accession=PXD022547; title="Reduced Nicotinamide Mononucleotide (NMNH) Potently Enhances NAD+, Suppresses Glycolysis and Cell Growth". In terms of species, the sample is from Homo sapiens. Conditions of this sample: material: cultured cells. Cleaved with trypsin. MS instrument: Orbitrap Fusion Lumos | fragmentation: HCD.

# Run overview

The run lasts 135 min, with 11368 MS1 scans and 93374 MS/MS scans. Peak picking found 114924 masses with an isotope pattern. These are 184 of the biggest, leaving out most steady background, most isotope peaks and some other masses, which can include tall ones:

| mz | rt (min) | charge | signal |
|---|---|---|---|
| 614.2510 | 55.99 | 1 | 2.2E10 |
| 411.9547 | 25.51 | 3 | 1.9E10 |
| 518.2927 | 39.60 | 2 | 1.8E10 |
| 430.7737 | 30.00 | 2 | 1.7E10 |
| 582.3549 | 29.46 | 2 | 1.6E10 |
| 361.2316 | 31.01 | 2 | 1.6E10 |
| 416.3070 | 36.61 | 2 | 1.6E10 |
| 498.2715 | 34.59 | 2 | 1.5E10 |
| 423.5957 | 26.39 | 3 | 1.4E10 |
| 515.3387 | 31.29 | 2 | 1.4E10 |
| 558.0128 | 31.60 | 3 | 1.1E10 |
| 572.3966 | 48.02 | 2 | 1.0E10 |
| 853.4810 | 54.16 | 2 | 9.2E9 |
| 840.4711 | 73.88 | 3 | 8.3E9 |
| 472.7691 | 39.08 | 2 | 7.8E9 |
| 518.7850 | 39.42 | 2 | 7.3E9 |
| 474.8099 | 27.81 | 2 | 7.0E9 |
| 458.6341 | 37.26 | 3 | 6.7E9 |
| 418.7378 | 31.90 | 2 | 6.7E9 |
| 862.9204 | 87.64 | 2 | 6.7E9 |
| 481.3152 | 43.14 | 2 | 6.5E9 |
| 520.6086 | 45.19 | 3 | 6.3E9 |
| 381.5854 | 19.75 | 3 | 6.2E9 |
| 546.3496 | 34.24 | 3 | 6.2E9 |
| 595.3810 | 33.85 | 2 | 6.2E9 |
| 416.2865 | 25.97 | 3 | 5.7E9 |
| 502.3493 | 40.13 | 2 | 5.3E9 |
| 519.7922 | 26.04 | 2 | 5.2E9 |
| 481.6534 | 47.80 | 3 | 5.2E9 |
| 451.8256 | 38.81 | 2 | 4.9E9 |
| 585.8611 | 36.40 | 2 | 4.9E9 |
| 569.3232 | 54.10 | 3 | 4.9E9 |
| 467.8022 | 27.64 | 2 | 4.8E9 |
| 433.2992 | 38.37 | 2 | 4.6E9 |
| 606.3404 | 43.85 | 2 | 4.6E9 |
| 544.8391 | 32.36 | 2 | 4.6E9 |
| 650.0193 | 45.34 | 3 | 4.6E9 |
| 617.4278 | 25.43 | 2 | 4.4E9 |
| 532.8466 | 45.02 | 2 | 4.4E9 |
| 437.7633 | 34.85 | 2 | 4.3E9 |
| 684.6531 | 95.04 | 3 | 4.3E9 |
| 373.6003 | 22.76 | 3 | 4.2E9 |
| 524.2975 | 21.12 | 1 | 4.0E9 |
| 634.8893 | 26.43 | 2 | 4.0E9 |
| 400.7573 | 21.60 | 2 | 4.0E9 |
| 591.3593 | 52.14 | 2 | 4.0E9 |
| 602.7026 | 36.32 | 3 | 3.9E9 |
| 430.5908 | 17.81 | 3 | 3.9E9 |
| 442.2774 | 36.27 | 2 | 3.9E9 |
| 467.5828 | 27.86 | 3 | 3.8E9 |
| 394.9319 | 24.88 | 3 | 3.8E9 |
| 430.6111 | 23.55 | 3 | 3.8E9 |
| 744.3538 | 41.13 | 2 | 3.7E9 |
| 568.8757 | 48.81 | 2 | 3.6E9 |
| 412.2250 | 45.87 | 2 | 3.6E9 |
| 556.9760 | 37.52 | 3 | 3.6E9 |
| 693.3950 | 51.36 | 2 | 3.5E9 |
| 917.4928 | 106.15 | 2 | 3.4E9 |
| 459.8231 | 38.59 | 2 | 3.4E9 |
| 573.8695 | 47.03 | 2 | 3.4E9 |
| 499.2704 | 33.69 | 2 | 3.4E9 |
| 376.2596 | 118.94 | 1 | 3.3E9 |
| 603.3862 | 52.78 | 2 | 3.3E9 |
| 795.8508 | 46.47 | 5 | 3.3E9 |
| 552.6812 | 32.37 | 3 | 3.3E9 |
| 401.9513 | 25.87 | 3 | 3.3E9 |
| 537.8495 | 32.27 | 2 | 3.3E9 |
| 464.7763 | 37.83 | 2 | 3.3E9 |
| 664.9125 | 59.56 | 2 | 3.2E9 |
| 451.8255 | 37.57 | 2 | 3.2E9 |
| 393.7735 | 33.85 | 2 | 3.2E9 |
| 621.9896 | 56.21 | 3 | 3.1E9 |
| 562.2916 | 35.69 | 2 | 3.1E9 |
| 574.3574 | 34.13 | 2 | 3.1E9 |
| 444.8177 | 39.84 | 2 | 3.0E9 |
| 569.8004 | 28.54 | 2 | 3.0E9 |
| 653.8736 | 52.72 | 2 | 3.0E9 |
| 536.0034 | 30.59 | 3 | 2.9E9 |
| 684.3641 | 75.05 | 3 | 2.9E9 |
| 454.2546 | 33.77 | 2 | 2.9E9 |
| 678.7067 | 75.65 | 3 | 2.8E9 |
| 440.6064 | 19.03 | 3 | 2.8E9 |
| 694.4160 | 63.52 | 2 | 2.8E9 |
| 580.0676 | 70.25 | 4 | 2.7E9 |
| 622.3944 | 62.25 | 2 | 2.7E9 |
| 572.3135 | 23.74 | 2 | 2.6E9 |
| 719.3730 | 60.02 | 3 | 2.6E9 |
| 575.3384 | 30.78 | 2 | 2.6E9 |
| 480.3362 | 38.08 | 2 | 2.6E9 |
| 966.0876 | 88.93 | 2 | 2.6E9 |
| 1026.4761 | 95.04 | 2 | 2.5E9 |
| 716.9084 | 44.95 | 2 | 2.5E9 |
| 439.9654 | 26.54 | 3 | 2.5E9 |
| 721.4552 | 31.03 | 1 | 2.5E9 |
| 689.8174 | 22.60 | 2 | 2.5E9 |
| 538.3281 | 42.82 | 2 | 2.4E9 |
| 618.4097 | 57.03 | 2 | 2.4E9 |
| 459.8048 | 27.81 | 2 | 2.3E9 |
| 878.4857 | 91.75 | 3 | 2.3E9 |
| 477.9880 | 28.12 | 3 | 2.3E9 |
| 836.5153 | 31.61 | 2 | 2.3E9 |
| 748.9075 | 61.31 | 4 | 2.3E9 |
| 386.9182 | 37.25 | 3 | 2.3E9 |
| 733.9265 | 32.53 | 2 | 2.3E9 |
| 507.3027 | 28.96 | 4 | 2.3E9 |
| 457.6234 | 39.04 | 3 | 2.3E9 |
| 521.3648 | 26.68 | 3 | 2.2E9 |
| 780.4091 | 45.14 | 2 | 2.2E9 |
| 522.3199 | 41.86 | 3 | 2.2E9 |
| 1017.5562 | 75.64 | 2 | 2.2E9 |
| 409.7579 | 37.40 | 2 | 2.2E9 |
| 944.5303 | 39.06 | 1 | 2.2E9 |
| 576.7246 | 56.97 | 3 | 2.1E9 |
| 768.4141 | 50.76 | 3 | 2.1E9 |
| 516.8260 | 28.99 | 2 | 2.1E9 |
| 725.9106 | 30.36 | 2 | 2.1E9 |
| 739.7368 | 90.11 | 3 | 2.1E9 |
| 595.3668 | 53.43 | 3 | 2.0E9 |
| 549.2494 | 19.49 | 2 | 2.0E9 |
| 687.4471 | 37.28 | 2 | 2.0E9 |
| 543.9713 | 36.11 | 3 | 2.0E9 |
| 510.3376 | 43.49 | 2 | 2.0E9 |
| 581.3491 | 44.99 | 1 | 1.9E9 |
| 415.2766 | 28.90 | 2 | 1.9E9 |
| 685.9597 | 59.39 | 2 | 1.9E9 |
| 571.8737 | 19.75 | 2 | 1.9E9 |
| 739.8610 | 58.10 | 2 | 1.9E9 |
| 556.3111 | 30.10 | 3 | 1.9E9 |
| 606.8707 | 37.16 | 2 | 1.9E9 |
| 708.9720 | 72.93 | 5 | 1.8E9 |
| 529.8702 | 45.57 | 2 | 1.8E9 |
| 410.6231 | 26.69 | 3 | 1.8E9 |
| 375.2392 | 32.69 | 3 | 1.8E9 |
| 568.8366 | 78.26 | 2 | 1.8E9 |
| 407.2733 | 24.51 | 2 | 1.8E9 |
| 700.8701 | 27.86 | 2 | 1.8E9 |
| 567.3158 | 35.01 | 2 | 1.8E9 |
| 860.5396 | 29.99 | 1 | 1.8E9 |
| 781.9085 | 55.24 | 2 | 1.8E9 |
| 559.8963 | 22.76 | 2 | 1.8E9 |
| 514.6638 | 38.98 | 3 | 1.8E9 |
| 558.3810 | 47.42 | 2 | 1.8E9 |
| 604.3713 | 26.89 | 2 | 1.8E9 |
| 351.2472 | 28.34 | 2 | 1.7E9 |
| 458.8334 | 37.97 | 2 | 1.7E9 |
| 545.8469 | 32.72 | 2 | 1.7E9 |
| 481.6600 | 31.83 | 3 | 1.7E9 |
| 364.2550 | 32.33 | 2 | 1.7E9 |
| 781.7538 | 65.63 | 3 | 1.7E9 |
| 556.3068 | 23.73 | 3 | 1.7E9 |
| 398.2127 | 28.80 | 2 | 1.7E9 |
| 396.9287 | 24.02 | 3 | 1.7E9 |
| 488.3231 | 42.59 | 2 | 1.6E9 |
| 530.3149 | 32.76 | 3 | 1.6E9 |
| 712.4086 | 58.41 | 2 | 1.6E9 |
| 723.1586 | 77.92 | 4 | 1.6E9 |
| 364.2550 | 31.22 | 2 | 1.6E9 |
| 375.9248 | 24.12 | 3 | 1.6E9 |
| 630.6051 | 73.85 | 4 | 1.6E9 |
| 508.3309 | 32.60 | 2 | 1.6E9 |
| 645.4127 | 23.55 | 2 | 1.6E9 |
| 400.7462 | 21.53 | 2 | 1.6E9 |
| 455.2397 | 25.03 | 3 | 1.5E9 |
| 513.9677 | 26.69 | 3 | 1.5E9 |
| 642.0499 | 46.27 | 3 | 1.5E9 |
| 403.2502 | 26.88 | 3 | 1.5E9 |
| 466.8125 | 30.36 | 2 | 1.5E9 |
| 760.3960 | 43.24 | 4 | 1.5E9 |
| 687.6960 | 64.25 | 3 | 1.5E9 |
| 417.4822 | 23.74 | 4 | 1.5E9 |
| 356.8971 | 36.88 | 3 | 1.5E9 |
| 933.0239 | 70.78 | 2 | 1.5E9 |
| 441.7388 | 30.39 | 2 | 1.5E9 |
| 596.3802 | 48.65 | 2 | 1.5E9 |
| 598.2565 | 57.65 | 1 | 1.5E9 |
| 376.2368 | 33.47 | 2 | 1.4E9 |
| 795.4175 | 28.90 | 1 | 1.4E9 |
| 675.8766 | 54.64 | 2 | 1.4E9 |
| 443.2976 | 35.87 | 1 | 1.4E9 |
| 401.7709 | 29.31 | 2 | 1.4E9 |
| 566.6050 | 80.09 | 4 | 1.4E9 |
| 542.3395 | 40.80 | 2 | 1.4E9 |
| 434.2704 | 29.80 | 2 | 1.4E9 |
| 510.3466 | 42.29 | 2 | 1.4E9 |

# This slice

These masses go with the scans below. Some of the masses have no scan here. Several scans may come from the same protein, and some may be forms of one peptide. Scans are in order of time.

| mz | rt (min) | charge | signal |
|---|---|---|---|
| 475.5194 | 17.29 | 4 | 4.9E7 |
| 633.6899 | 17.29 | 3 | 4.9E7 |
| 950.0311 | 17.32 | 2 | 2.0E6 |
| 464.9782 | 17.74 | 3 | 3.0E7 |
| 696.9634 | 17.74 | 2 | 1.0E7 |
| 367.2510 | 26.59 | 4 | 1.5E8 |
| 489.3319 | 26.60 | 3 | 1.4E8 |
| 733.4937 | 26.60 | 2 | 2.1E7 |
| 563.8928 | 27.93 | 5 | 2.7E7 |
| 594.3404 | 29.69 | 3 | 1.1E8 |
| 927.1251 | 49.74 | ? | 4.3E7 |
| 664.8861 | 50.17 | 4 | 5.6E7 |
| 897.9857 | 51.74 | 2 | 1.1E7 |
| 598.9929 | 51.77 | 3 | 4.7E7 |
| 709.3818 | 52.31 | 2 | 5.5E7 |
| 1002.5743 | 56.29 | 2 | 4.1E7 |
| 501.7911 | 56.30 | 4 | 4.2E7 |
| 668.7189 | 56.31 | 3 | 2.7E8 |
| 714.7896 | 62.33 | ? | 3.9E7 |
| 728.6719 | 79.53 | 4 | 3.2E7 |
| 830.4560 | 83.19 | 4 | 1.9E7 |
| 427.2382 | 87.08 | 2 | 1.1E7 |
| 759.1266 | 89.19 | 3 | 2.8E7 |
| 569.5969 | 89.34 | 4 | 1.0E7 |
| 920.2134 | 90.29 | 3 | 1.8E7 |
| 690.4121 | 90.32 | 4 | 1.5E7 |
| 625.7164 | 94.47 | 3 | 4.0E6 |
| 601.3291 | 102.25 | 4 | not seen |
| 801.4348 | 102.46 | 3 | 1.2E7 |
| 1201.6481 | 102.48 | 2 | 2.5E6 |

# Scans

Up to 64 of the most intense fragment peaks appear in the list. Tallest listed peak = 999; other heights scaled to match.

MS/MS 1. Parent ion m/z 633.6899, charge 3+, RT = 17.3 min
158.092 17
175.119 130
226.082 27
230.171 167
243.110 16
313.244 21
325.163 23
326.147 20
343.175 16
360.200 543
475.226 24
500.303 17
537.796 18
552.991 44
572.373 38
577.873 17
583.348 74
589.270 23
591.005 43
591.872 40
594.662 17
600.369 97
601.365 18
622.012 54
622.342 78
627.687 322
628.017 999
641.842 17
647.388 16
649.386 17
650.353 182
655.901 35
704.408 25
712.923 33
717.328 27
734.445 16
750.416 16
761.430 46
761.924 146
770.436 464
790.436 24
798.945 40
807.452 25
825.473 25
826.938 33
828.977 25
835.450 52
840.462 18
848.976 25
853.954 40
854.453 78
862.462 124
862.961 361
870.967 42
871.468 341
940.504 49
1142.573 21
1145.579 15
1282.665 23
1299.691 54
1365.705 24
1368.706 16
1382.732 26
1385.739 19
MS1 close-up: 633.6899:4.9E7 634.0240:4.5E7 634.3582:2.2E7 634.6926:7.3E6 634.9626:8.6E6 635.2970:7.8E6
Candidates, best first:
* QNK(tmt)PQK(tmt)QNDGQR - 99%
From: Bifunctional glutamate/proline--tRNA ligase (EPRS1, P07814)
Peak identities: y1+ at 175.119 | y3+ at 360.200 | y4+ at 475.226 | y5+ at 589.270 | y6+ at 717.328 | y7++ at 537.796 | y9+ at 1299.691 | y9++ at 650.353 | y10++ at 828.977 | y10+++ at 552.991 | y11+++ at 591.005 | b2+ at 243.110 | b3+ at 600.369 | b5+ at 825.473 | b6++ at 591.872 | b7++ at 655.901 | b8++ at 712.923 | b9++ at 770.436 | b10++ at 798.945 | y1-NH3+ at 158.092 | y3-NH3+ at 343.175 | y9-NH3+ at 1282.665 | y9-NH3++ at 641.842 | b2-NH3+ at 226.082 | b7-NH3++ at 647.388 | b8-NH3++ at 704.408 | b9-H2O++ at 761.430 | b9-NH3++ at 761.924 | b10-NH3++ at 790.436 | a3+ at 572.373 | precursor-H2O+++ at 627.687 | precursor-NH3+++ at 628.017 | internal PQK(tmt)QND at 940.504 | tag ion at 230.171

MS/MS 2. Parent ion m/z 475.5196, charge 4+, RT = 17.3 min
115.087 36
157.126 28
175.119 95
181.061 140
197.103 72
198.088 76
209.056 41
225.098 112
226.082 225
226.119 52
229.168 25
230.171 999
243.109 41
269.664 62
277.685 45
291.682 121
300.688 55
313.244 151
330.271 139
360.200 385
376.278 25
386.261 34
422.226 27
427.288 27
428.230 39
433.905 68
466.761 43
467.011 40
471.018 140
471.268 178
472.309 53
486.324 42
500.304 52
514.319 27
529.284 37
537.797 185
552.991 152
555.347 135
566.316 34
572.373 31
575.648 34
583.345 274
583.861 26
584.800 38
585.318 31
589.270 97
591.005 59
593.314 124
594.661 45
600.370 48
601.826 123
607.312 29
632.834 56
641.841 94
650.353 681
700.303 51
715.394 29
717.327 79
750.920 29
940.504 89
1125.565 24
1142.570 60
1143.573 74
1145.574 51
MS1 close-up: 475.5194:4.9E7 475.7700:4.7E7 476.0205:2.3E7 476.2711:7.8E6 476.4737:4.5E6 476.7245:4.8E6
Same neutral mass as scan 1, in a different charge state and at about the same time. The peaks in common include scan 1's y1+, y3+, y5+, y6+, y7++, y9++, y10+++ and y11+++.
Candidates, best first:
* QNK(tmt)PQK(tmt)QNDGQR - 99%
From: Bifunctional glutamate/proline--tRNA ligase (EPRS1, P07814)
Peak identities: y1+ at 175.119 | y3+ at 360.200 | y5+ at 589.270 | y6+ at 717.327 | y7++ at 537.797 | y8++ at 601.826 | y9++ at 650.353 | y9+++ at 433.905 | y10+++ at 552.991 | y11+++ at 591.005 | b2+ at 243.109 | b3+ at 600.370 | b3++ at 300.688 | y6-NH3+ at 700.303 | y7-NH3++ at 529.284 | y8-NH3++ at 593.314 | y9-NH3++ at 641.841 | b2-H2O+ at 225.098 | b2-NH3+ at 226.082 | b3-NH3+ at 583.345 | b3-H2O++ at 291.682 | a3+ at 572.373 | precursor-H2O++++ at 471.018 | precursor-NH3++++ at 471.268 | internal PQ at 226.119 | internal NK(tmt) at 472.309 | internal QK(tmt) at 486.324 | internal K(tmt)QND at 715.394 | internal PQK(tmt)QND at 940.504 | tag ion at 230.171

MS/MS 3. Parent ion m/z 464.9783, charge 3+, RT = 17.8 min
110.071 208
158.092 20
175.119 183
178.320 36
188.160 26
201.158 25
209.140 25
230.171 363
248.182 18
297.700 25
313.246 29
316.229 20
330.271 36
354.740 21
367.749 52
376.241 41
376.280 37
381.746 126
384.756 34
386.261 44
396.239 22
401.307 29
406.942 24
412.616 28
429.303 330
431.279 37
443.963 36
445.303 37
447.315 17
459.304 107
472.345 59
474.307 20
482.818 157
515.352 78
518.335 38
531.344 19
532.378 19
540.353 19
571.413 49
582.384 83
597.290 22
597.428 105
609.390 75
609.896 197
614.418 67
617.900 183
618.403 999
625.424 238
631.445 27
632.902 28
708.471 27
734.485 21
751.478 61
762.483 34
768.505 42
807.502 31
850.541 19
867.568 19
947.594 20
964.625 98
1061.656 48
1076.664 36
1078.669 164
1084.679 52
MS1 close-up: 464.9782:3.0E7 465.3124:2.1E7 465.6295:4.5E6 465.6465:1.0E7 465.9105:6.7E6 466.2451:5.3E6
Candidates, best first:
* (tmt)-KAPVHVK(tmt)R - 80%
* K(tmt)APVHVK(tmt)R - 15%
Too few site-determining ions to place the modification firmly.
From: Bifunctional glutamate/proline--tRNA ligase (EPRS1, P07814)
Peak identities for the first candidate: y1+ at 175.119 | y2+ at 532.378 | y3+ at 631.445 | y3++ at 316.229 | y4+ at 768.505 | y4++ at 384.756 | y5+ at 867.568 | y6+ at 964.625 | y6++ at 482.818 | y7++ at 518.335 | b2+ at 429.303 | b4+ at 625.424 | b5+ at 762.483 | b5++ at 381.746 | b6++ at 431.279 | y1-NH3+ at 158.092 | y2-NH3+ at 515.352 | y3-NH3+ at 614.418 | y4-NH3+ at 751.478 | y4-NH3++ at 376.241 | y5-NH3+ at 850.541 | y6-NH3+ at 947.594 | y6-NH3++ at 474.307 | a1+ at 330.271 | a2+ at 401.307 | a4+ at 597.428 | a5+ at 734.485 | precursor-NH3+++ at 459.304 | imm(H) at 110.071 | tag ion at 230.171

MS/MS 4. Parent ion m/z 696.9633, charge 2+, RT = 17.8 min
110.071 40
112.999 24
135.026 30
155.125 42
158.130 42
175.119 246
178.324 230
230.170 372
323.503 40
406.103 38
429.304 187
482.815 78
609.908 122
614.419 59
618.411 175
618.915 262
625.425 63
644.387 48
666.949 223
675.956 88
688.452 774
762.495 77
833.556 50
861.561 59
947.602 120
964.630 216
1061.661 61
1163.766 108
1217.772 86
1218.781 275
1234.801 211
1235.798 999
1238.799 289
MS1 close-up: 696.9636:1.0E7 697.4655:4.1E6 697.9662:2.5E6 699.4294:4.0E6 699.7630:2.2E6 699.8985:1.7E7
Candidates, best first:
* (tmt)-KAPVHVK(tmt)R - 60%
From: Bifunctional glutamate/proline--tRNA ligase (EPRS1, P07814), if the peptide is right
Peak identities: y1+ at 175.119 | y6+ at 964.630 | y6++ at 482.815 | b2+ at 429.304 | b4+ at 625.425 | b5+ at 762.495 | b6+ at 861.561 | b7++ at 609.908 | y3-NH3+ at 614.419 | y6-NH3+ at 947.602 | a6+ at 833.556 | precursor-NH3++ at 688.452 | imm(H) at 110.071 | tag ion at 230.170

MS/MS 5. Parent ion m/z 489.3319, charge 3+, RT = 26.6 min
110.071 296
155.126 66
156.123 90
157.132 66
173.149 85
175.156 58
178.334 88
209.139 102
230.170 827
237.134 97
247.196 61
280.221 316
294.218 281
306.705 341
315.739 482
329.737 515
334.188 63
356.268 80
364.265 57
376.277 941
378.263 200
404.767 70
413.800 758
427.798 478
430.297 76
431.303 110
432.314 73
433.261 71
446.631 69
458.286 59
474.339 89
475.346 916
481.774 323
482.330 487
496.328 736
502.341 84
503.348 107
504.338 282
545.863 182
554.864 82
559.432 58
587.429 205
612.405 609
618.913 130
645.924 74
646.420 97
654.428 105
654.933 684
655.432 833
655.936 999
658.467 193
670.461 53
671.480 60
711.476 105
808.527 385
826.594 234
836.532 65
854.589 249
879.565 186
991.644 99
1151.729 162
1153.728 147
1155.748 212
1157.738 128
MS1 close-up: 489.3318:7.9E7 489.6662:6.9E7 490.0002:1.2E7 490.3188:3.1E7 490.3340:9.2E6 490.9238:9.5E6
Candidates, best first:
* (tmt)-K(tmt)APVHVK(tmt) - 99%
From: Bifunctional glutamate/proline--tRNA ligase (EPRS1, P07814)
Peak identities: y1+ at 376.277 | y2+ at 475.346 | y3+ at 612.405 | y3++ at 306.705 | y4+ at 711.476 | y5+ at 808.527 | y5++ at 404.767 | y6+ at 879.565 | b1+ at 587.429 | b1++ at 294.218 | b2+ at 658.467 | b2++ at 329.737 | b3++ at 378.263 | b4+ at 854.589 | b4++ at 427.798 | b5+ at 991.644 | b5++ at 496.328 | b6++ at 545.863 | a1+ at 559.432 | a4+ at 826.594 | internal VH-CO at 209.139 | internal VH at 237.134 | internal PVH at 334.188 | imm(H) at 110.071 | tag ion at 230.170

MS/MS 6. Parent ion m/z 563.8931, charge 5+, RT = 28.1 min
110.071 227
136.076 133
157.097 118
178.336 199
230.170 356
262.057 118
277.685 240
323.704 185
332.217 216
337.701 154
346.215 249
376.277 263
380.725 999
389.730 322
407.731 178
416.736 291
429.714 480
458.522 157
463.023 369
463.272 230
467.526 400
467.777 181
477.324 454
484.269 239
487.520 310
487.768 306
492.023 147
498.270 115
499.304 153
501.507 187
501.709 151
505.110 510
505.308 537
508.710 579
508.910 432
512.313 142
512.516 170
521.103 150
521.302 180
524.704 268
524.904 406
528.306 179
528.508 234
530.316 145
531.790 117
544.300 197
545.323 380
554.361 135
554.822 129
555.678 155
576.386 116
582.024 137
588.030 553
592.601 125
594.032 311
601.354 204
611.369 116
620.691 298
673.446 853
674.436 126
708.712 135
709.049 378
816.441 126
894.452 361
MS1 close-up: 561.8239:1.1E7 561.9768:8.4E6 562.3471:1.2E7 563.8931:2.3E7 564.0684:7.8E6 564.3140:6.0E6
Candidates, best first: unidentified

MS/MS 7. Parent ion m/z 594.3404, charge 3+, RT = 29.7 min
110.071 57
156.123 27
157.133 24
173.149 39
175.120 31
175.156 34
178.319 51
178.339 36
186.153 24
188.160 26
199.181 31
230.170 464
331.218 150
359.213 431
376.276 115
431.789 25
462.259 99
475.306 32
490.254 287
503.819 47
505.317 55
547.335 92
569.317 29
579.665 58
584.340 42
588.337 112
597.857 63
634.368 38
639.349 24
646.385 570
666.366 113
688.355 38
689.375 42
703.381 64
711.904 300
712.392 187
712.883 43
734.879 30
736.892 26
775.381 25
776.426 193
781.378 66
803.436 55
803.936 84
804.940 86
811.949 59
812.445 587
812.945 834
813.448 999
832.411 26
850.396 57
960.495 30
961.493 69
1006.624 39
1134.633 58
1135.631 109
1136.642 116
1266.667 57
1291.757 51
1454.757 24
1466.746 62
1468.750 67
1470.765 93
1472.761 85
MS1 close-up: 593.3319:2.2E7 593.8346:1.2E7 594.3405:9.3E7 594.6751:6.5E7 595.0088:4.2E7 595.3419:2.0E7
Candidates, best first:
* (tmt)-EMPTSGSK(tmt)EK(tmt) - 99%
From: Bifunctional glutamate/proline--tRNA ligase (EPRS1, P07814)
Peak identities: y1+ at 376.276 | y2+ at 505.317 | y3++ at 431.789 | y4++ at 475.306 | y5+ at 1006.624 | y5++ at 503.819 | y6++ at 547.335 | y7++ at 597.857 | y8+ at 1291.757 | y8++ at 646.385 | y9++ at 711.904 | b1+ at 359.213 | b2+ at 490.254 | b4+ at 688.355 | b5+ at 775.381 | b6+ at 832.411 | b9++ at 703.381 | a1+ at 331.218 | a2+ at 462.259 | precursor-H2O+++ at 588.337 | tag ion at 230.170

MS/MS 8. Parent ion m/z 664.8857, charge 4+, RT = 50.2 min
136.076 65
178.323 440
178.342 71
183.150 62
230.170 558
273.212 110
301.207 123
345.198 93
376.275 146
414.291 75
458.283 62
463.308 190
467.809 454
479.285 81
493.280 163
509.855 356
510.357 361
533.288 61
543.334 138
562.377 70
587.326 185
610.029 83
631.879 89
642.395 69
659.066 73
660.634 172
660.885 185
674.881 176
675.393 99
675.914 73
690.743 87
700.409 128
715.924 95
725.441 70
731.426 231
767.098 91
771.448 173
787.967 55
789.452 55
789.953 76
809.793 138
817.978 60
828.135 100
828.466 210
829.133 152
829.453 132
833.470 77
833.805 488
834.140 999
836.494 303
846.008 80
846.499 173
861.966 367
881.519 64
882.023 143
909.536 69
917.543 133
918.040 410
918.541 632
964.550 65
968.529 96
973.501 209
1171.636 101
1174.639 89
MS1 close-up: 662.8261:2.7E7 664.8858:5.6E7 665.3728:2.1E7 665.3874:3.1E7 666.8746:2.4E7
Candidates, best first:
* (tmt)-DLEIERPILGQNDNK(tmt)SK(tmt) - 99%
From: Protein NDRG3 (NDRG3, Q9UGV2)
Peak identities: y1+ at 376.275 | y2+ at 463.308 | y4++ at 467.809 | y8++ at 674.881 | y9++ at 731.426 | y10++ at 787.967 | y11++ at 836.494 | y12+++ at 610.029 | y14+++ at 690.743 | y16+++ at 771.448 | b1+ at 345.198 | b2+ at 458.283 | b3+ at 587.326 | b4+ at 700.409 | b5+ at 829.453 | b6++ at 493.280 | b13++ at 861.966 | b6-NH3+ at 968.529 | b7-NH3++ at 533.288 | precursor-NH3++++ at 660.634 | tag ion at 230.170 | precursor-NH3++++ iso1 at 660.885

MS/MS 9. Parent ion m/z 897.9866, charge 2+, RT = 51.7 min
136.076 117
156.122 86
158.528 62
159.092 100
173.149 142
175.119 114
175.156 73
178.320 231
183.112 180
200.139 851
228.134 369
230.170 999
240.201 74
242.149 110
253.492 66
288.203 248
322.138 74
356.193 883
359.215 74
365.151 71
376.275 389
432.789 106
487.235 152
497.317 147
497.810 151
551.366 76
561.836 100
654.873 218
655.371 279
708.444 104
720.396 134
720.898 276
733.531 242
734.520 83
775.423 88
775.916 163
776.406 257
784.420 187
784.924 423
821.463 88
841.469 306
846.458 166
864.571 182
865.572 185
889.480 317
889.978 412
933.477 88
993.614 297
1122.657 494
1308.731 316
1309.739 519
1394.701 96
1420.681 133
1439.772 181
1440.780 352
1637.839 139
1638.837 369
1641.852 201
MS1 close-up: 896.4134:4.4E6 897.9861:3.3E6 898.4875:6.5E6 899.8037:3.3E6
Candidates, best first:
* NLQMWEEMK(tmt)K(tmt) - 99%
From: Bifunctional glutamate/proline--tRNA ligase (EPRS1, P07814)
Peak identities: y1+ at 376.275 | y2+ at 733.531 | y3+ at 864.571 | y4+ at 993.614 | y5+ at 1122.657 | y5++ at 561.836 | y6+ at 1308.731 | y6++ at 654.873 | y7+ at 1439.772 | y7++ at 720.396 | y8++ at 784.420 | b2+ at 228.134 | b3+ at 356.193 | b4+ at 487.235 | y8-H2O++ at 775.423 | y8-NH3++ at 775.916 | a2+ at 200.139 | precursor-NH3++ at 889.480 | internal LQ at 242.149 | imm(W) at 159.092 | tag ion at 230.170 | y6++ iso1 at 655.371 | y3+ iso1 at 865.572 | precursor-NH3++ iso1 at 889.978

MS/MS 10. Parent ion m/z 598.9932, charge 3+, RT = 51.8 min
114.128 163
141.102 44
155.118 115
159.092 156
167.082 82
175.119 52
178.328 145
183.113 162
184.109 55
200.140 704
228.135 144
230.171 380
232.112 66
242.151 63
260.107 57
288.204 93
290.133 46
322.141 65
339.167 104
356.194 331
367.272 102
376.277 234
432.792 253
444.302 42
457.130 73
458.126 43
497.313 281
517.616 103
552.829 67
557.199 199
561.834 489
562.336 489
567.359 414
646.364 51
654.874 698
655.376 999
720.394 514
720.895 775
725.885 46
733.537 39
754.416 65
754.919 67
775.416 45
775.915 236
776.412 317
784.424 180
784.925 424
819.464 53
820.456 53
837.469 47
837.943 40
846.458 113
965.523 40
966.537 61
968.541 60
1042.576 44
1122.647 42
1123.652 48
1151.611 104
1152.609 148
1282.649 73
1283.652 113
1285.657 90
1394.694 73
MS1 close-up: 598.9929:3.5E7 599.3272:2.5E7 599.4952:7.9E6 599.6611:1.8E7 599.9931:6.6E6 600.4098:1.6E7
Same neutral mass as scan 9, in a different charge state and at about the same time. Shared peaks include that scan's b2+, b3+, y1+, y2+, y5++, y6++, y7++ and y8++.
Candidates, best first:
* NLQMWEEMK(tmt)K(tmt) - 99%
From: Bifunctional glutamate/proline--tRNA ligase (EPRS1, P07814)
Peak identities: y1+ at 376.277 | y2+ at 733.537 | y2++ at 367.272 | y3++ at 432.792 | y4++ at 497.313 | y5++ at 561.834 | y6++ at 654.874 | y7++ at 720.394 | y8++ at 784.424 | b2+ at 228.135 | b3+ at 356.194 | y5-H2O++ at 552.829 | y6-NH3++ at 646.364 | y8-H2O++ at 775.416 | y8-NH3++ at 775.915 | b3-NH3+ at 339.167 | a2+ at 200.140 | internal QM-CO at 232.112 | internal LQ at 242.151 | internal QM at 260.107 | imm(W) at 159.092 | tag ion at 230.171 | y5++ iso1 at 562.336 | y6++ iso1 at 655.376 | y7++ iso1 at 720.895 | y8-NH3++ iso1 at 776.412

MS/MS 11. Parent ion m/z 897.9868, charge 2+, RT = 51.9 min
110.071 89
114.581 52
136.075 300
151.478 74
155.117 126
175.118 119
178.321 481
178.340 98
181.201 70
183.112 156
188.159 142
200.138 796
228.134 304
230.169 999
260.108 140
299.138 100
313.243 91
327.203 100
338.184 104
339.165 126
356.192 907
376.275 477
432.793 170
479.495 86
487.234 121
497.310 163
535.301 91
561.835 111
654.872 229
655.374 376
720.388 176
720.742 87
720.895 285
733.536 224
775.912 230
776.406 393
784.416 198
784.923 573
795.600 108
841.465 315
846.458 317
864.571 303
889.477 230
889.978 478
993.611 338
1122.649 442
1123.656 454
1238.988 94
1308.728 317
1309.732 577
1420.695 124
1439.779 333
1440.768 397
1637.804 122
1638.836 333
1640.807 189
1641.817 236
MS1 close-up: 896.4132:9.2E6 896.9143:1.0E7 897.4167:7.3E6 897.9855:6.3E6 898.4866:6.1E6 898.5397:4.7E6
Same precursor as scan 9 and at about the same time. The peaks in common include that scan's y4+, y5+, y5++, y6+, y6++, y7+, y7++ and y8++.
Candidates, best first:
* NLQMWEEMK(tmt)K(tmt) - 99%
From: Bifunctional glutamate/proline--tRNA ligase (EPRS1, P07814)
Peak identities: y1+ at 376.275 | y2+ at 733.536 | y3+ at 864.571 | y4+ at 993.611 | y5+ at 1122.649 | y5++ at 561.835 | y6+ at 1308.728 | y6++ at 654.872 | y7+ at 1439.779 | y7++ at 720.388 | y8++ at 784.416 | b2+ at 228.134 | b3+ at 356.192 | b4+ at 487.234 | y8-NH3++ at 775.912 | b3-H2O+ at 338.184 | b3-NH3+ at 339.165 | a2+ at 200.138 | precursor-NH3++ at 889.477 | tag ion at 230.169 | y7++ iso1 at 720.895 | precursor-NH3++ iso1 at 889.978 | y5+ iso1 at 1123.656

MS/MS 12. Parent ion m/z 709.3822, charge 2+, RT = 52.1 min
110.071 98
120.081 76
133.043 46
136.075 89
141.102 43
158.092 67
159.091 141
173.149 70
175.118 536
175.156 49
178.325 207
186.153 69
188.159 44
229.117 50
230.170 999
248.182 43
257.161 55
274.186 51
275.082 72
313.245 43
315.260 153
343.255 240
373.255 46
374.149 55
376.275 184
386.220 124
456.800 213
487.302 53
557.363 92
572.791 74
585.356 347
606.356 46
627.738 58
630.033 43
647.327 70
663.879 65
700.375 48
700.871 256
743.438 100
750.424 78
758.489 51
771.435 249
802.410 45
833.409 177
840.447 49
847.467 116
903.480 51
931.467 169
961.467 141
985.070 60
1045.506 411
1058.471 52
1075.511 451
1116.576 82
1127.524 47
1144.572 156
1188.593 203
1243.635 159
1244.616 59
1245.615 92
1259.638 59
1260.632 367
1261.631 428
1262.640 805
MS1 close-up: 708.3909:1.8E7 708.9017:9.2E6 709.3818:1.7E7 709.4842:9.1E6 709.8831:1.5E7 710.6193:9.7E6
Candidates, best first:
* (tmt)-LNQWC(cam)NVVR - 99%
From: Bifunctional glutamate/proline--tRNA ligase (EPRS1, P07814)
Peak identities: y1+ at 175.118 | y2+ at 274.186 | y3+ at 373.255 | y4+ at 487.302 | y5+ at 647.327 | y6+ at 833.409 | y7+ at 961.467 | y8+ at 1075.511 | b1+ at 343.255 | b3+ at 585.356 | b4+ at 771.435 | b5+ at 931.467 | b6+ at 1045.506 | b7+ at 1144.572 | b8+ at 1243.635 | y1-NH3+ at 158.092 | y2-NH3+ at 257.161 | y8-NH3+ at 1058.471 | a1+ at 315.260 | a3+ at 557.363 | a4+ at 743.438 | a7+ at 1116.576 | precursor-H2O++ at 700.375 | precursor-NH3++ at 700.871 | internal C(cam)N at 275.082 | internal C(cam)NV at 374.149 | imm(C(cam)) at 133.043 | imm(W) at 159.091 | tag ion at 230.170

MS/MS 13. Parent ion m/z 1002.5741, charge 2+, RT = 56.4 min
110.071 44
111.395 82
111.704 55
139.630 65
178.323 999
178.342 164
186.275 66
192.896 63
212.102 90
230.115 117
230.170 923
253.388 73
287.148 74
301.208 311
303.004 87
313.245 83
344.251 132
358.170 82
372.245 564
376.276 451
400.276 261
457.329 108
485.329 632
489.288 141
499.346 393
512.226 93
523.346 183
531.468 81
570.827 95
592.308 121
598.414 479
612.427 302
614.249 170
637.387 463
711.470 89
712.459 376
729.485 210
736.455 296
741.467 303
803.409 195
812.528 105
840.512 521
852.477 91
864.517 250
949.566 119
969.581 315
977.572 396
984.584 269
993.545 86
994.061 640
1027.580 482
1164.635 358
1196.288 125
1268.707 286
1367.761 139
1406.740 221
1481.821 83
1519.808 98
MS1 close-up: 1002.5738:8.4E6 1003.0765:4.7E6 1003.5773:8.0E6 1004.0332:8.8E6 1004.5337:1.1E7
Candidates, best first:
* (tmt)-AALLNQHYQVNFK(tmt) - 99%
From: Bifunctional glutamate/proline--tRNA ligase (EPRS1, P07814)
Peak identities: y1+ at 376.276 | y2+ at 523.346 | y3+ at 637.387 | y4+ at 736.455 | y5+ at 864.517 | y6+ at 1027.580 | y7+ at 1164.635 | y9+ at 1406.740 | y10+ at 1519.808 | y12++ at 852.477 | b1+ at 301.208 | b2+ at 372.245 | b3+ at 485.329 | b4+ at 598.414 | b5+ at 712.459 | b6+ at 840.512 | b7+ at 977.572 | b7++ at 489.288 | b8++ at 570.827 | b9+ at 1268.707 | b10+ at 1367.761 | b11+ at 1481.821 | a2+ at 344.251 | a3+ at 457.329 | precursor-NH3++ at 994.061 | imm(H) at 110.071 | tag ion at 230.170

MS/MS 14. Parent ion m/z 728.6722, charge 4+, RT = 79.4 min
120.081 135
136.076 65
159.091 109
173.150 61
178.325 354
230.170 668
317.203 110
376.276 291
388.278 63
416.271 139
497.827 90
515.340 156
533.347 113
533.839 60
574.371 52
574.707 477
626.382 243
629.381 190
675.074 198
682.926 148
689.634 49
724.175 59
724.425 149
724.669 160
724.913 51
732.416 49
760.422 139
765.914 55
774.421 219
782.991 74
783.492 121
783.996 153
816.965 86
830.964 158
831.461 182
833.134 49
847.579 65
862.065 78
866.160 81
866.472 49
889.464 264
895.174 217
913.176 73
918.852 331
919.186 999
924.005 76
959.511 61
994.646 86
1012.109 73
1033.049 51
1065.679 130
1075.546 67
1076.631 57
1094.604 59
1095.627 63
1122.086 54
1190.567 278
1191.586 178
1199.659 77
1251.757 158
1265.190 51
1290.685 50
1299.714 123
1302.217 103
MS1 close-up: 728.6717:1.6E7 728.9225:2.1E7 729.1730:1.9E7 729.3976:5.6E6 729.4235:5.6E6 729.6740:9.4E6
Candidates, best first:
* (tmt)-SVVNMEWDK(tmt)IWAFNK(tmt)K(tmt) - 99%
From: Bifunctional glutamate/proline--tRNA ligase (EPRS1, P07814)
Peak identities: y1+ at 376.276 | y3+ at 847.579 | y4+ at 994.646 | y4++ at 497.827 | y5+ at 1065.679 | y5++ at 533.347 | y6+ at 1251.757 | y6++ at 626.382 | y7++ at 682.926 | y8+++ at 574.707 | y10++ at 1012.109 | y10+++ at 675.074 | y11++ at 1076.631 | b1+ at 317.203 | b2+ at 416.271 | b3+ at 515.340 | b4+ at 629.381 | b5+ at 760.422 | b6+ at 889.464 | b7+ at 1075.546 | b8+ at 1190.567 | b9++ at 774.421 | b10++ at 830.964 | b11++ at 924.005 | b12++ at 959.511 | b13++ at 1033.049 | b9-NH3++ at 765.914 | a2+ at 388.278 | precursor-H2O++++ at 724.175 | precursor-NH3++++ at 724.425 | imm(F) at 120.081 | imm(W) at 159.091 | tag ion at 230.170 | b10++ iso1 at 831.461

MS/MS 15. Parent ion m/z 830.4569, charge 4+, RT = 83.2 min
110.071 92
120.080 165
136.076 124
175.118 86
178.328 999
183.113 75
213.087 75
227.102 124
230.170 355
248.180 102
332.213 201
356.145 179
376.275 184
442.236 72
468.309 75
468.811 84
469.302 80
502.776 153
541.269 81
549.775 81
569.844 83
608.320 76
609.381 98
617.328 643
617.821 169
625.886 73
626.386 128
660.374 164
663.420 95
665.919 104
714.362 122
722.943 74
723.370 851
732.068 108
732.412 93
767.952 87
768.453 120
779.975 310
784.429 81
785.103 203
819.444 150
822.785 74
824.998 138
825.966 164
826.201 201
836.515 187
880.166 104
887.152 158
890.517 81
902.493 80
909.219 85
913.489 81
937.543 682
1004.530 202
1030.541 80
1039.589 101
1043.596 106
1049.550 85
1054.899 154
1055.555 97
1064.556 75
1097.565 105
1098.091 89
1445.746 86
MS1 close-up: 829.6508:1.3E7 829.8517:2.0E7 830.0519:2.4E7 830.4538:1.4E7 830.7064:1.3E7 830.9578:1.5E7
Candidates, best first:
* (tmt)-TTLDK(tmt)SLLDIISDPDAGTPEDK(tmt)MR - 90%
From: Sec1 family domain-containing protein 1 (SCFD1, Q8WVM8)
Peak identities: y1+ at 175.118 | y3+ at 663.420 | y3++ at 332.213 | y6+ at 1004.530 | y6++ at 502.776 | y9++ at 617.328 | y11+ at 1445.746 | y11++ at 723.370 | y20+++ at 887.152 | b4+ at 660.374 | b7++ at 609.381 | b8++ at 665.919 | b10++ at 779.975 | b11++ at 836.515 | b13++ at 937.543 | b15++ at 1043.596 | y9-H2O++ at 608.320 | y11-H2O++ at 714.362 | precursor-H2O++++ at 825.966 | precursor-NH3++++ at 826.201 | internal DP at 213.087 | internal PE at 227.102 | tag ion at 230.170

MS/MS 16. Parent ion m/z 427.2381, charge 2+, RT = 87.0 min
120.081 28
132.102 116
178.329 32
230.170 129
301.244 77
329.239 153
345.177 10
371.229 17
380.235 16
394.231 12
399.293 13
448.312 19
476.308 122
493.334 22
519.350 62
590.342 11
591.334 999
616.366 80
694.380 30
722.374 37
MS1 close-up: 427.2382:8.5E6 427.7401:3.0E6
Candidates, best first: not identified

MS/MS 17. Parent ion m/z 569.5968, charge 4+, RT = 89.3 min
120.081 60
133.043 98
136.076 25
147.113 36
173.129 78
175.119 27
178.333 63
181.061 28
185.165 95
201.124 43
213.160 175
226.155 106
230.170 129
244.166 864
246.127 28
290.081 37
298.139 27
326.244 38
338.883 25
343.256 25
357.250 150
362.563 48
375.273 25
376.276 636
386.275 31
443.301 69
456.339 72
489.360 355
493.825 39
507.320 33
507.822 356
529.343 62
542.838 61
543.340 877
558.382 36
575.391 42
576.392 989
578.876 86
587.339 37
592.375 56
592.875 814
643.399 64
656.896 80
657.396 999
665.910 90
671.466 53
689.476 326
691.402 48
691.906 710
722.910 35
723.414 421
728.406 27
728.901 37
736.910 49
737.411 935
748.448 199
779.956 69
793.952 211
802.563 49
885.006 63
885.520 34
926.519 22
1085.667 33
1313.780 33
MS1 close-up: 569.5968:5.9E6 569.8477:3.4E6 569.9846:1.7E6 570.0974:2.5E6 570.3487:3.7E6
Candidates, best first:
* (tmt)-AK(tmt)INEAVEC(cam)LLSLK(tmt) - 99%
From: Bifunctional glutamate/proline--tRNA ligase (EPRS1, P07814)
Peak identities: y1+ at 376.276 | y2+ at 489.360 | y3+ at 576.392 | y4+ at 689.476 | y5+ at 802.563 | b3++ at 386.275 | b4++ at 443.301 | b5++ at 507.822 | b6+ at 1085.667 | b6++ at 543.340 | b7++ at 592.875 | b8+ at 1313.780 | b8++ at 657.396 | b9++ at 737.411 | b10++ at 793.952 | y3-H2O+ at 558.382 | y4-H2O+ at 671.466 | y8-NH3++ at 587.339 | b9-H2O++ at 728.406 | b9-NH3++ at 728.901 | b12-H2O++ at 885.006 | internal LS-CO at 173.129 | internal LS at 201.124 | internal EC(cam) at 290.081 | imm(C(cam)) at 133.043 | tag ion at 230.170

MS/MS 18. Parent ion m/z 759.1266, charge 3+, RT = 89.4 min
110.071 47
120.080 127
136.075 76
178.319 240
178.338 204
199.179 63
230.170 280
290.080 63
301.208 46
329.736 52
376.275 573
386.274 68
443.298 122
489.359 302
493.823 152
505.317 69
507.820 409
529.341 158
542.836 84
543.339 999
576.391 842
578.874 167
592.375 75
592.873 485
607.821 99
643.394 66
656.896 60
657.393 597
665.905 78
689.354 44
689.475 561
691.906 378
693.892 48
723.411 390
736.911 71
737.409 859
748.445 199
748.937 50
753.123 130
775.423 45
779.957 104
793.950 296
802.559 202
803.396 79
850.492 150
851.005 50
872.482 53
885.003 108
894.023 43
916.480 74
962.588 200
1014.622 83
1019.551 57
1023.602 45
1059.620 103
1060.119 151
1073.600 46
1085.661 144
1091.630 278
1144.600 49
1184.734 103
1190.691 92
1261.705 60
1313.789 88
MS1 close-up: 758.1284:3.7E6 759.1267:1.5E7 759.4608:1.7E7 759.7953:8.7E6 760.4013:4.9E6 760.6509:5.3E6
Same neutral mass as scan 17, at another charge and at about the same time. Recurring here: scan 17's b8++, b9++, b10++, y1+, y2+, y3+, y4+ and y5+.
Candidates, best first:
* (tmt)-AK(tmt)INEAVEC(cam)LLSLK(tmt) - 99%
From: Bifunctional glutamate/proline--tRNA ligase (EPRS1, P07814)
Peak identities: y1+ at 376.275 | y2+ at 489.359 | y3+ at 576.391 | y4+ at 689.475 | y5+ at 802.559 | y6+ at 962.588 | y7+ at 1091.630 | y8+ at 1190.691 | b1+ at 301.208 | b2++ at 329.736 | b3++ at 386.274 | b4++ at 443.298 | b5++ at 507.820 | b6+ at 1085.661 | b6++ at 543.339 | b7+ at 1184.734 | b7++ at 592.873 | b8+ at 1313.789 | b8++ at 657.393 | b9++ at 737.409 | b10++ at 793.950 | b11++ at 850.492 | b12-H2O++ at 885.003 | precursor-H2O+++ at 753.123 | internal EC(cam) at 290.080 | tag ion at 230.170

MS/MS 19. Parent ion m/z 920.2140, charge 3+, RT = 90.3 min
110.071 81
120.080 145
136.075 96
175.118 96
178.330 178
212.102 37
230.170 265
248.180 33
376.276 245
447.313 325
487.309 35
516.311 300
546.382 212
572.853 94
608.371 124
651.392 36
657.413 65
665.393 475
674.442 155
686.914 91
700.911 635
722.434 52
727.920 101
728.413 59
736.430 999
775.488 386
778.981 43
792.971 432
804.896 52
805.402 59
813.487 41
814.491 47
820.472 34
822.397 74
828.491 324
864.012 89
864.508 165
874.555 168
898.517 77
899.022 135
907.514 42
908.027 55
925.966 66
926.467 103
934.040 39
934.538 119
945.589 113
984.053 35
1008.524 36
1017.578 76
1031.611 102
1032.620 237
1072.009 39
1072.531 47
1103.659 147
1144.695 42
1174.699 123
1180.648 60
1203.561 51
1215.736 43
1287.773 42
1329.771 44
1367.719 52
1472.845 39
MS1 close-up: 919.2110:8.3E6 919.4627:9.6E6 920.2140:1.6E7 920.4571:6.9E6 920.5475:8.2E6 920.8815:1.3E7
Candidates, best first:
* (tmt)-SK(tmt)LEDIANAALAASAVTQVAK(tmt) - 99%
From: Sec1 family domain-containing protein 1 (SCFD1, Q8WVM8)
Peak identities: y1+ at 376.276 | y2+ at 447.313 | y3+ at 546.382 | y4+ at 674.442 | y5+ at 775.488 | y6+ at 874.555 | y7+ at 945.589 | y8+ at 1032.620 | y9+ at 1103.659 | y10+ at 1174.699 | y11+ at 1287.773 | y16++ at 864.508 | b5+ at 1031.611 | b5++ at 516.311 | b6+ at 1144.695 | b6++ at 572.853 | b7+ at 1215.736 | b7++ at 608.371 | b8+ at 1329.771 | b8++ at 665.393 | b9++ at 700.911 | b10++ at 736.430 | b11++ at 792.971 | b12++ at 828.491 | b13++ at 864.012 | y4-NH3+ at 657.413 | b10-NH3++ at 727.920 | b14-H2O++ at 898.517 | b15-H2O++ at 934.040 | b15-NH3++ at 934.538 | tag ion at 230.170 | b14-H2O++ iso1 at 899.022

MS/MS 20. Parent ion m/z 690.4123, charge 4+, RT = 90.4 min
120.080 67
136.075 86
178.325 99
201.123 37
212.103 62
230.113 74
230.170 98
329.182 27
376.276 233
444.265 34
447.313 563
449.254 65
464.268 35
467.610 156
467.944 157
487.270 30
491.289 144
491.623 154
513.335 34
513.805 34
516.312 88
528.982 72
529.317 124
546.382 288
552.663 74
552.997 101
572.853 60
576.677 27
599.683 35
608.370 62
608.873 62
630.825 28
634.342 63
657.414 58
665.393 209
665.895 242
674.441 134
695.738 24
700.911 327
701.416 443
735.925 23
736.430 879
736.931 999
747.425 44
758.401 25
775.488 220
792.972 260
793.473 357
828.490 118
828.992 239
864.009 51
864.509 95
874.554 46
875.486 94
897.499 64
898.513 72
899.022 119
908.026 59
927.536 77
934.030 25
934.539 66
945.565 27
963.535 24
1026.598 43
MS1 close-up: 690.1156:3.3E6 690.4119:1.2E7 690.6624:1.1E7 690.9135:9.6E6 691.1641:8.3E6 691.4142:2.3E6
The same neutral mass as scan 19, at another charge and at about the same time. Shared peaks include scan 19's b13++, y1+, y2+, y3+, y4+, y5+, y6+ and y16++.
Candidates, best first:
* (tmt)-SK(tmt)LEDIANAALAASAVTQVAK(tmt) - 99%
From: Sec1 family domain-containing protein 1 (SCFD1, Q8WVM8)
Peak identities: y1+ at 376.276 | y2+ at 447.313 | y3+ at 546.382 | y4+ at 674.441 | y5+ at 775.488 | y6+ at 874.554 | y16++ at 864.509 | b5++ at 516.312 | b6++ at 572.853 | b7++ at 608.370 | b8++ at 665.393 | b9++ at 700.911 | b10++ at 736.430 | b11++ at 792.972 | b12++ at 828.490 | b13++ at 864.009 | y4-NH3+ at 657.414 | b14-H2O++ at 898.513 | b15-H2O++ at 934.030 | b15-NH3++ at 934.539 | internal VT at 201.123 | internal TQ-H2O at 212.103 | internal TQ at 230.113 | internal VTQ at 329.182 | tag ion at 230.170 | b7++ iso1 at 608.873 | b8++ iso1 at 665.895 | b9++ iso1 at 701.416 | b10++ iso1 at 736.931 | b11++ iso1 at 793.473 | b14-H2O++ iso1 at 899.022
Apparently also in the isolation window: (tmt)-EQFLQYAYDITFDPDTAHK(tmt) (4+), giving b2+ at 487.270 | y2+ at 513.335 | b3+ at 634.342 | b4+ at 747.425 | b5+ at 875.486 | y6+ at 897.499

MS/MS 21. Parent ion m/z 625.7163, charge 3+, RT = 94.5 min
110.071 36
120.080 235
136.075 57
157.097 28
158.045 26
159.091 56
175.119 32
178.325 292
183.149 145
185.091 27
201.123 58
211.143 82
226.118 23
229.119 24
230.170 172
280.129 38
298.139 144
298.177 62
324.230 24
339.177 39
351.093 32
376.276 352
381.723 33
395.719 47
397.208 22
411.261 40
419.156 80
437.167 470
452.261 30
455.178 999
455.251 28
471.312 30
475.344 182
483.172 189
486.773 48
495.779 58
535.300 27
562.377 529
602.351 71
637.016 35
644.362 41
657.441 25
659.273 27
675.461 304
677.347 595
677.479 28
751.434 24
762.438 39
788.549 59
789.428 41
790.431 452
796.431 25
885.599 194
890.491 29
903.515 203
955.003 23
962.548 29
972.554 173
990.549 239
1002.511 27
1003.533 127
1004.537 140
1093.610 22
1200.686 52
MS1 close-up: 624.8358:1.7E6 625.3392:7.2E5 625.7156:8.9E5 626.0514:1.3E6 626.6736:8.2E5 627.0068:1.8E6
Candidates, best first:
* (tmt)-FGQDIISPLLSVK(tmt) - 99%
From: Sec1 family domain-containing protein 1 (SCFD1, Q8WVM8)
Peak identities: y1+ at 376.276 | y2+ at 475.344 | y3+ at 562.377 | y4+ at 675.461 | y5+ at 788.549 | y6+ at 885.599 | b4+ at 677.347 | b5+ at 790.431 | b6+ at 903.515 | b7+ at 990.549 | b9+ at 1200.686 | a5+ at 762.438 | a7+ at 962.548 | internal SP-CO at 157.097 | internal PL-CO at 183.149 | internal SP at 185.091 | internal IS at 201.123 | internal PL at 211.143 | internal DI at 229.119 | internal ISP at 298.177 | internal PLL at 324.230 | internal IISP at 411.261 | imm(F) at 120.080 | tag ion at 230.170

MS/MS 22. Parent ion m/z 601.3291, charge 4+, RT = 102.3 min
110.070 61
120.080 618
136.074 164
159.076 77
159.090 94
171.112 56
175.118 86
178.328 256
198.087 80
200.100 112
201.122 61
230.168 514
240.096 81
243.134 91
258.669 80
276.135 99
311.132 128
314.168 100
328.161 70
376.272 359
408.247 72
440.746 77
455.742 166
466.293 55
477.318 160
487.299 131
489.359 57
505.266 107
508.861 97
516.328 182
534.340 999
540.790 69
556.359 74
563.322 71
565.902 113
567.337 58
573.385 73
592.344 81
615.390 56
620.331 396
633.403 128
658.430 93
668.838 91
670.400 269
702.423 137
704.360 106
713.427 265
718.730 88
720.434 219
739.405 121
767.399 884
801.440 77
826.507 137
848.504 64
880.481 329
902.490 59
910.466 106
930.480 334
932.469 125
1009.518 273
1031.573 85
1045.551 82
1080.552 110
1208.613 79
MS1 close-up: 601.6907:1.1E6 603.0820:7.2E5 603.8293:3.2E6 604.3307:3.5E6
Candidates, best first:
* (tmt)-WFGFLEAQQAFQSVGTK(tmt) - 99%
From: Bifunctional glutamate/proline--tRNA ligase (EPRS1, P07814)
Peak identities: y1+ at 376.272 | y2+ at 477.318 | y3+ at 534.340 | y4+ at 633.403 | y5+ at 720.434 | y6+ at 848.504 | b3+ at 620.331 | b4+ at 767.399 | b5+ at 880.481 | b6+ at 1009.518 | b7+ at 1080.552 | b8+ at 1208.613 | y3-H2O+ at 516.328 | y3-H2O++ at 258.669 | y4-H2O+ at 615.390 | y5-H2O+ at 702.423 | a3+ at 592.344 | a4+ at 739.405 | internal GT at 159.076 | internal AQ at 200.100 | internal LEA at 314.168 | imm(F) at 120.080 | imm(W) at 159.090 | tag ion at 230.168

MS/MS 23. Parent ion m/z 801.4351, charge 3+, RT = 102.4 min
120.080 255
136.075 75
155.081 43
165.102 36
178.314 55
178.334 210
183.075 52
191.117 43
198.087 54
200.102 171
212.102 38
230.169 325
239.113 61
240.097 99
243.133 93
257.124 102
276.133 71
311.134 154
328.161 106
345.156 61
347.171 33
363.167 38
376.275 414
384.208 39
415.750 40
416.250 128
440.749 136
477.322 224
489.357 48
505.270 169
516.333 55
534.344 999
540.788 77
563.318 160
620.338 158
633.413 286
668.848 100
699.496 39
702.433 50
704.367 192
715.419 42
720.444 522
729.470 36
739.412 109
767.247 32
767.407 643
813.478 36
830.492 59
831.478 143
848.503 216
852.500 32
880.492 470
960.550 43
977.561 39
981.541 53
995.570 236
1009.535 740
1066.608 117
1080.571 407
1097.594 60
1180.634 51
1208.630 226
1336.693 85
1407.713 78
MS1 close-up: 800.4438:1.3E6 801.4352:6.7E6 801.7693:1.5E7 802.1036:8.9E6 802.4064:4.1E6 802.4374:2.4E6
Same neutral mass as scan 22, in a different charge state and at about the same time. The peaks in common include that scan's b7+, b8+, y1+, y2+, y3+, y4+, y5+ and y6+.
Candidates, best first:
* (tmt)-WFGFLEAQQAFQSVGTK(tmt) - 99%
From: Bifunctional glutamate/proline--tRNA ligase (EPRS1, P07814)
Peak identities: y1+ at 376.275 | y2+ at 477.322 | y3+ at 534.344 | y4+ at 633.413 | y5+ at 720.444 | y6+ at 848.503 | y7+ at 995.570 | y8+ at 1066.608 | b1+ at 416.250 | b2+ at 563.318 | b3+ at 620.338 | b4+ at 767.407 | b5+ at 880.492 | b6+ at 1009.535 | b7+ at 1080.571 | b8+ at 1208.630 | b9+ at 1336.693 | b10+ at 1407.713 | y3-H2O+ at 516.333 | y5-H2O+ at 702.433 | y6-H2O+ at 830.492 | y6-NH3+ at 831.478 | y6-H2O++ at 415.750 | y7-H2O+ at 977.561 | a4+ at 739.412 | a5+ at 852.500 | a6+ at 981.541 | a8+ at 1180.634 | internal AQ at 200.102 | internal LE at 243.133 | internal QQ at 257.124 | internal FQ at 276.133 | internal AQQ at 328.161 | internal FQS-H2O at 345.156 | internal QAF at 347.171 | internal FQS at 363.167 | imm(F) at 120.080 | tag ion at 230.169

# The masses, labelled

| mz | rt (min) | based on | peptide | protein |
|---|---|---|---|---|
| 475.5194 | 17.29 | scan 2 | QNK(tmt)PQK(tmt)QNDGQR | EPRS1 |
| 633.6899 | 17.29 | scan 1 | QNK(tmt)PQK(tmt)QNDGQR | EPRS1 |
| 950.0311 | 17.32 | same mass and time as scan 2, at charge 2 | QNK(tmt)PQK(tmt)QNDGQR | EPRS1 |
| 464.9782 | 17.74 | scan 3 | (tmt)-KAPVHVK(tmt)R (site uncertain) | EPRS1 |
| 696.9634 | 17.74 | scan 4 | (tmt)-KAPVHVK(tmt)R (uncertain) | EPRS1, if the peptide is right |
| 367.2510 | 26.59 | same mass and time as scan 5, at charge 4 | (tmt)-K(tmt)APVHVK(tmt) | EPRS1 |
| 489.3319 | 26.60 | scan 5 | (tmt)-K(tmt)APVHVK(tmt) | EPRS1 |
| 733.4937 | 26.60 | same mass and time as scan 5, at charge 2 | (tmt)-K(tmt)APVHVK(tmt) | EPRS1 |
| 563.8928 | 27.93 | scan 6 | no label | - |
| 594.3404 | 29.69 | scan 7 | (tmt)-EMPTSGSK(tmt)EK(tmt) | EPRS1 |
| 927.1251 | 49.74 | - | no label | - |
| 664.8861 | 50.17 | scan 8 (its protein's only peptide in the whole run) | (tmt)-DLEIERPILGQNDNK(tmt)SK(tmt) | NDRG3 (rests on one peptide) |
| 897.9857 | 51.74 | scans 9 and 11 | NLQMWEEMK(tmt)K(tmt) | EPRS1 |
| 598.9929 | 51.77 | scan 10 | NLQMWEEMK(tmt)K(tmt) | EPRS1 |
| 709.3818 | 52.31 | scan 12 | (tmt)-LNQWC(cam)NVVR | EPRS1 |
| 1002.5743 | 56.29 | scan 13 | (tmt)-AALLNQHYQVNFK(tmt) | EPRS1 |
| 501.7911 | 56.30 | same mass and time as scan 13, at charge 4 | (tmt)-AALLNQHYQVNFK(tmt) | EPRS1 |
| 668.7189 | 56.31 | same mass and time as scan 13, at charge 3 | (tmt)-AALLNQHYQVNFK(tmt) | EPRS1 |
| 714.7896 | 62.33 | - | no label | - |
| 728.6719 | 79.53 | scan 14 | (tmt)-SVVNMEWDK(tmt)IWAFNK(tmt)K(tmt) | EPRS1 |
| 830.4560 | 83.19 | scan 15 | (tmt)-TTLDK(tmt)SLLDIISDPDAGTPEDK(tmt)MR | SCFD1 |
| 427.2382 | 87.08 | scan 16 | no label | - |
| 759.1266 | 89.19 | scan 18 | (tmt)-AK(tmt)INEAVEC(cam)LLSLK(tmt) | EPRS1 |
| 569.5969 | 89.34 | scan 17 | (tmt)-AK(tmt)INEAVEC(cam)LLSLK(tmt) | EPRS1 |
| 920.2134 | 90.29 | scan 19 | (tmt)-SK(tmt)LEDIANAALAASAVTQVAK(tmt) | SCFD1 |
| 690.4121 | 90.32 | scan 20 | (tmt)-SK(tmt)LEDIANAALAASAVTQVAK(tmt) | SCFD1 |
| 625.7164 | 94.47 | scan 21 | (tmt)-FGQDIISPLLSVK(tmt) | SCFD1 |
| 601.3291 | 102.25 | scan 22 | (tmt)-WFGFLEAQQAFQSVGTK(tmt) | EPRS1 |
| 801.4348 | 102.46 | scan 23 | (tmt)-WFGFLEAQQAFQSVGTK(tmt) | EPRS1 |
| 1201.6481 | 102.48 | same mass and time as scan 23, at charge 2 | (tmt)-WFGFLEAQQAFQSVGTK(tmt) | EPRS1 |

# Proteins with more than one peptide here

- Scans 1, 2, 3, 5, 7, 9, 10, 11, 12, 13, 14, 17, 18, 22 and 23: 10 peptides of Bifunctional glutamate/proline--tRNA ligase (EPRS1, P07814). These scans cover residues 142-166, 217-229, 319-328, 483-498, 709-718, 848-861, 975-986 and 1144-1152 of its 1512 residues. Scan 4 may belong here too.
- Scans 15, 19, 20 and 21: 3 peptides of Sec1 family domain-containing protein 1 (SCFD1, Q8WVM8). These scans cover residues 51-63, 125-145 and 432-455 of its 642 residues.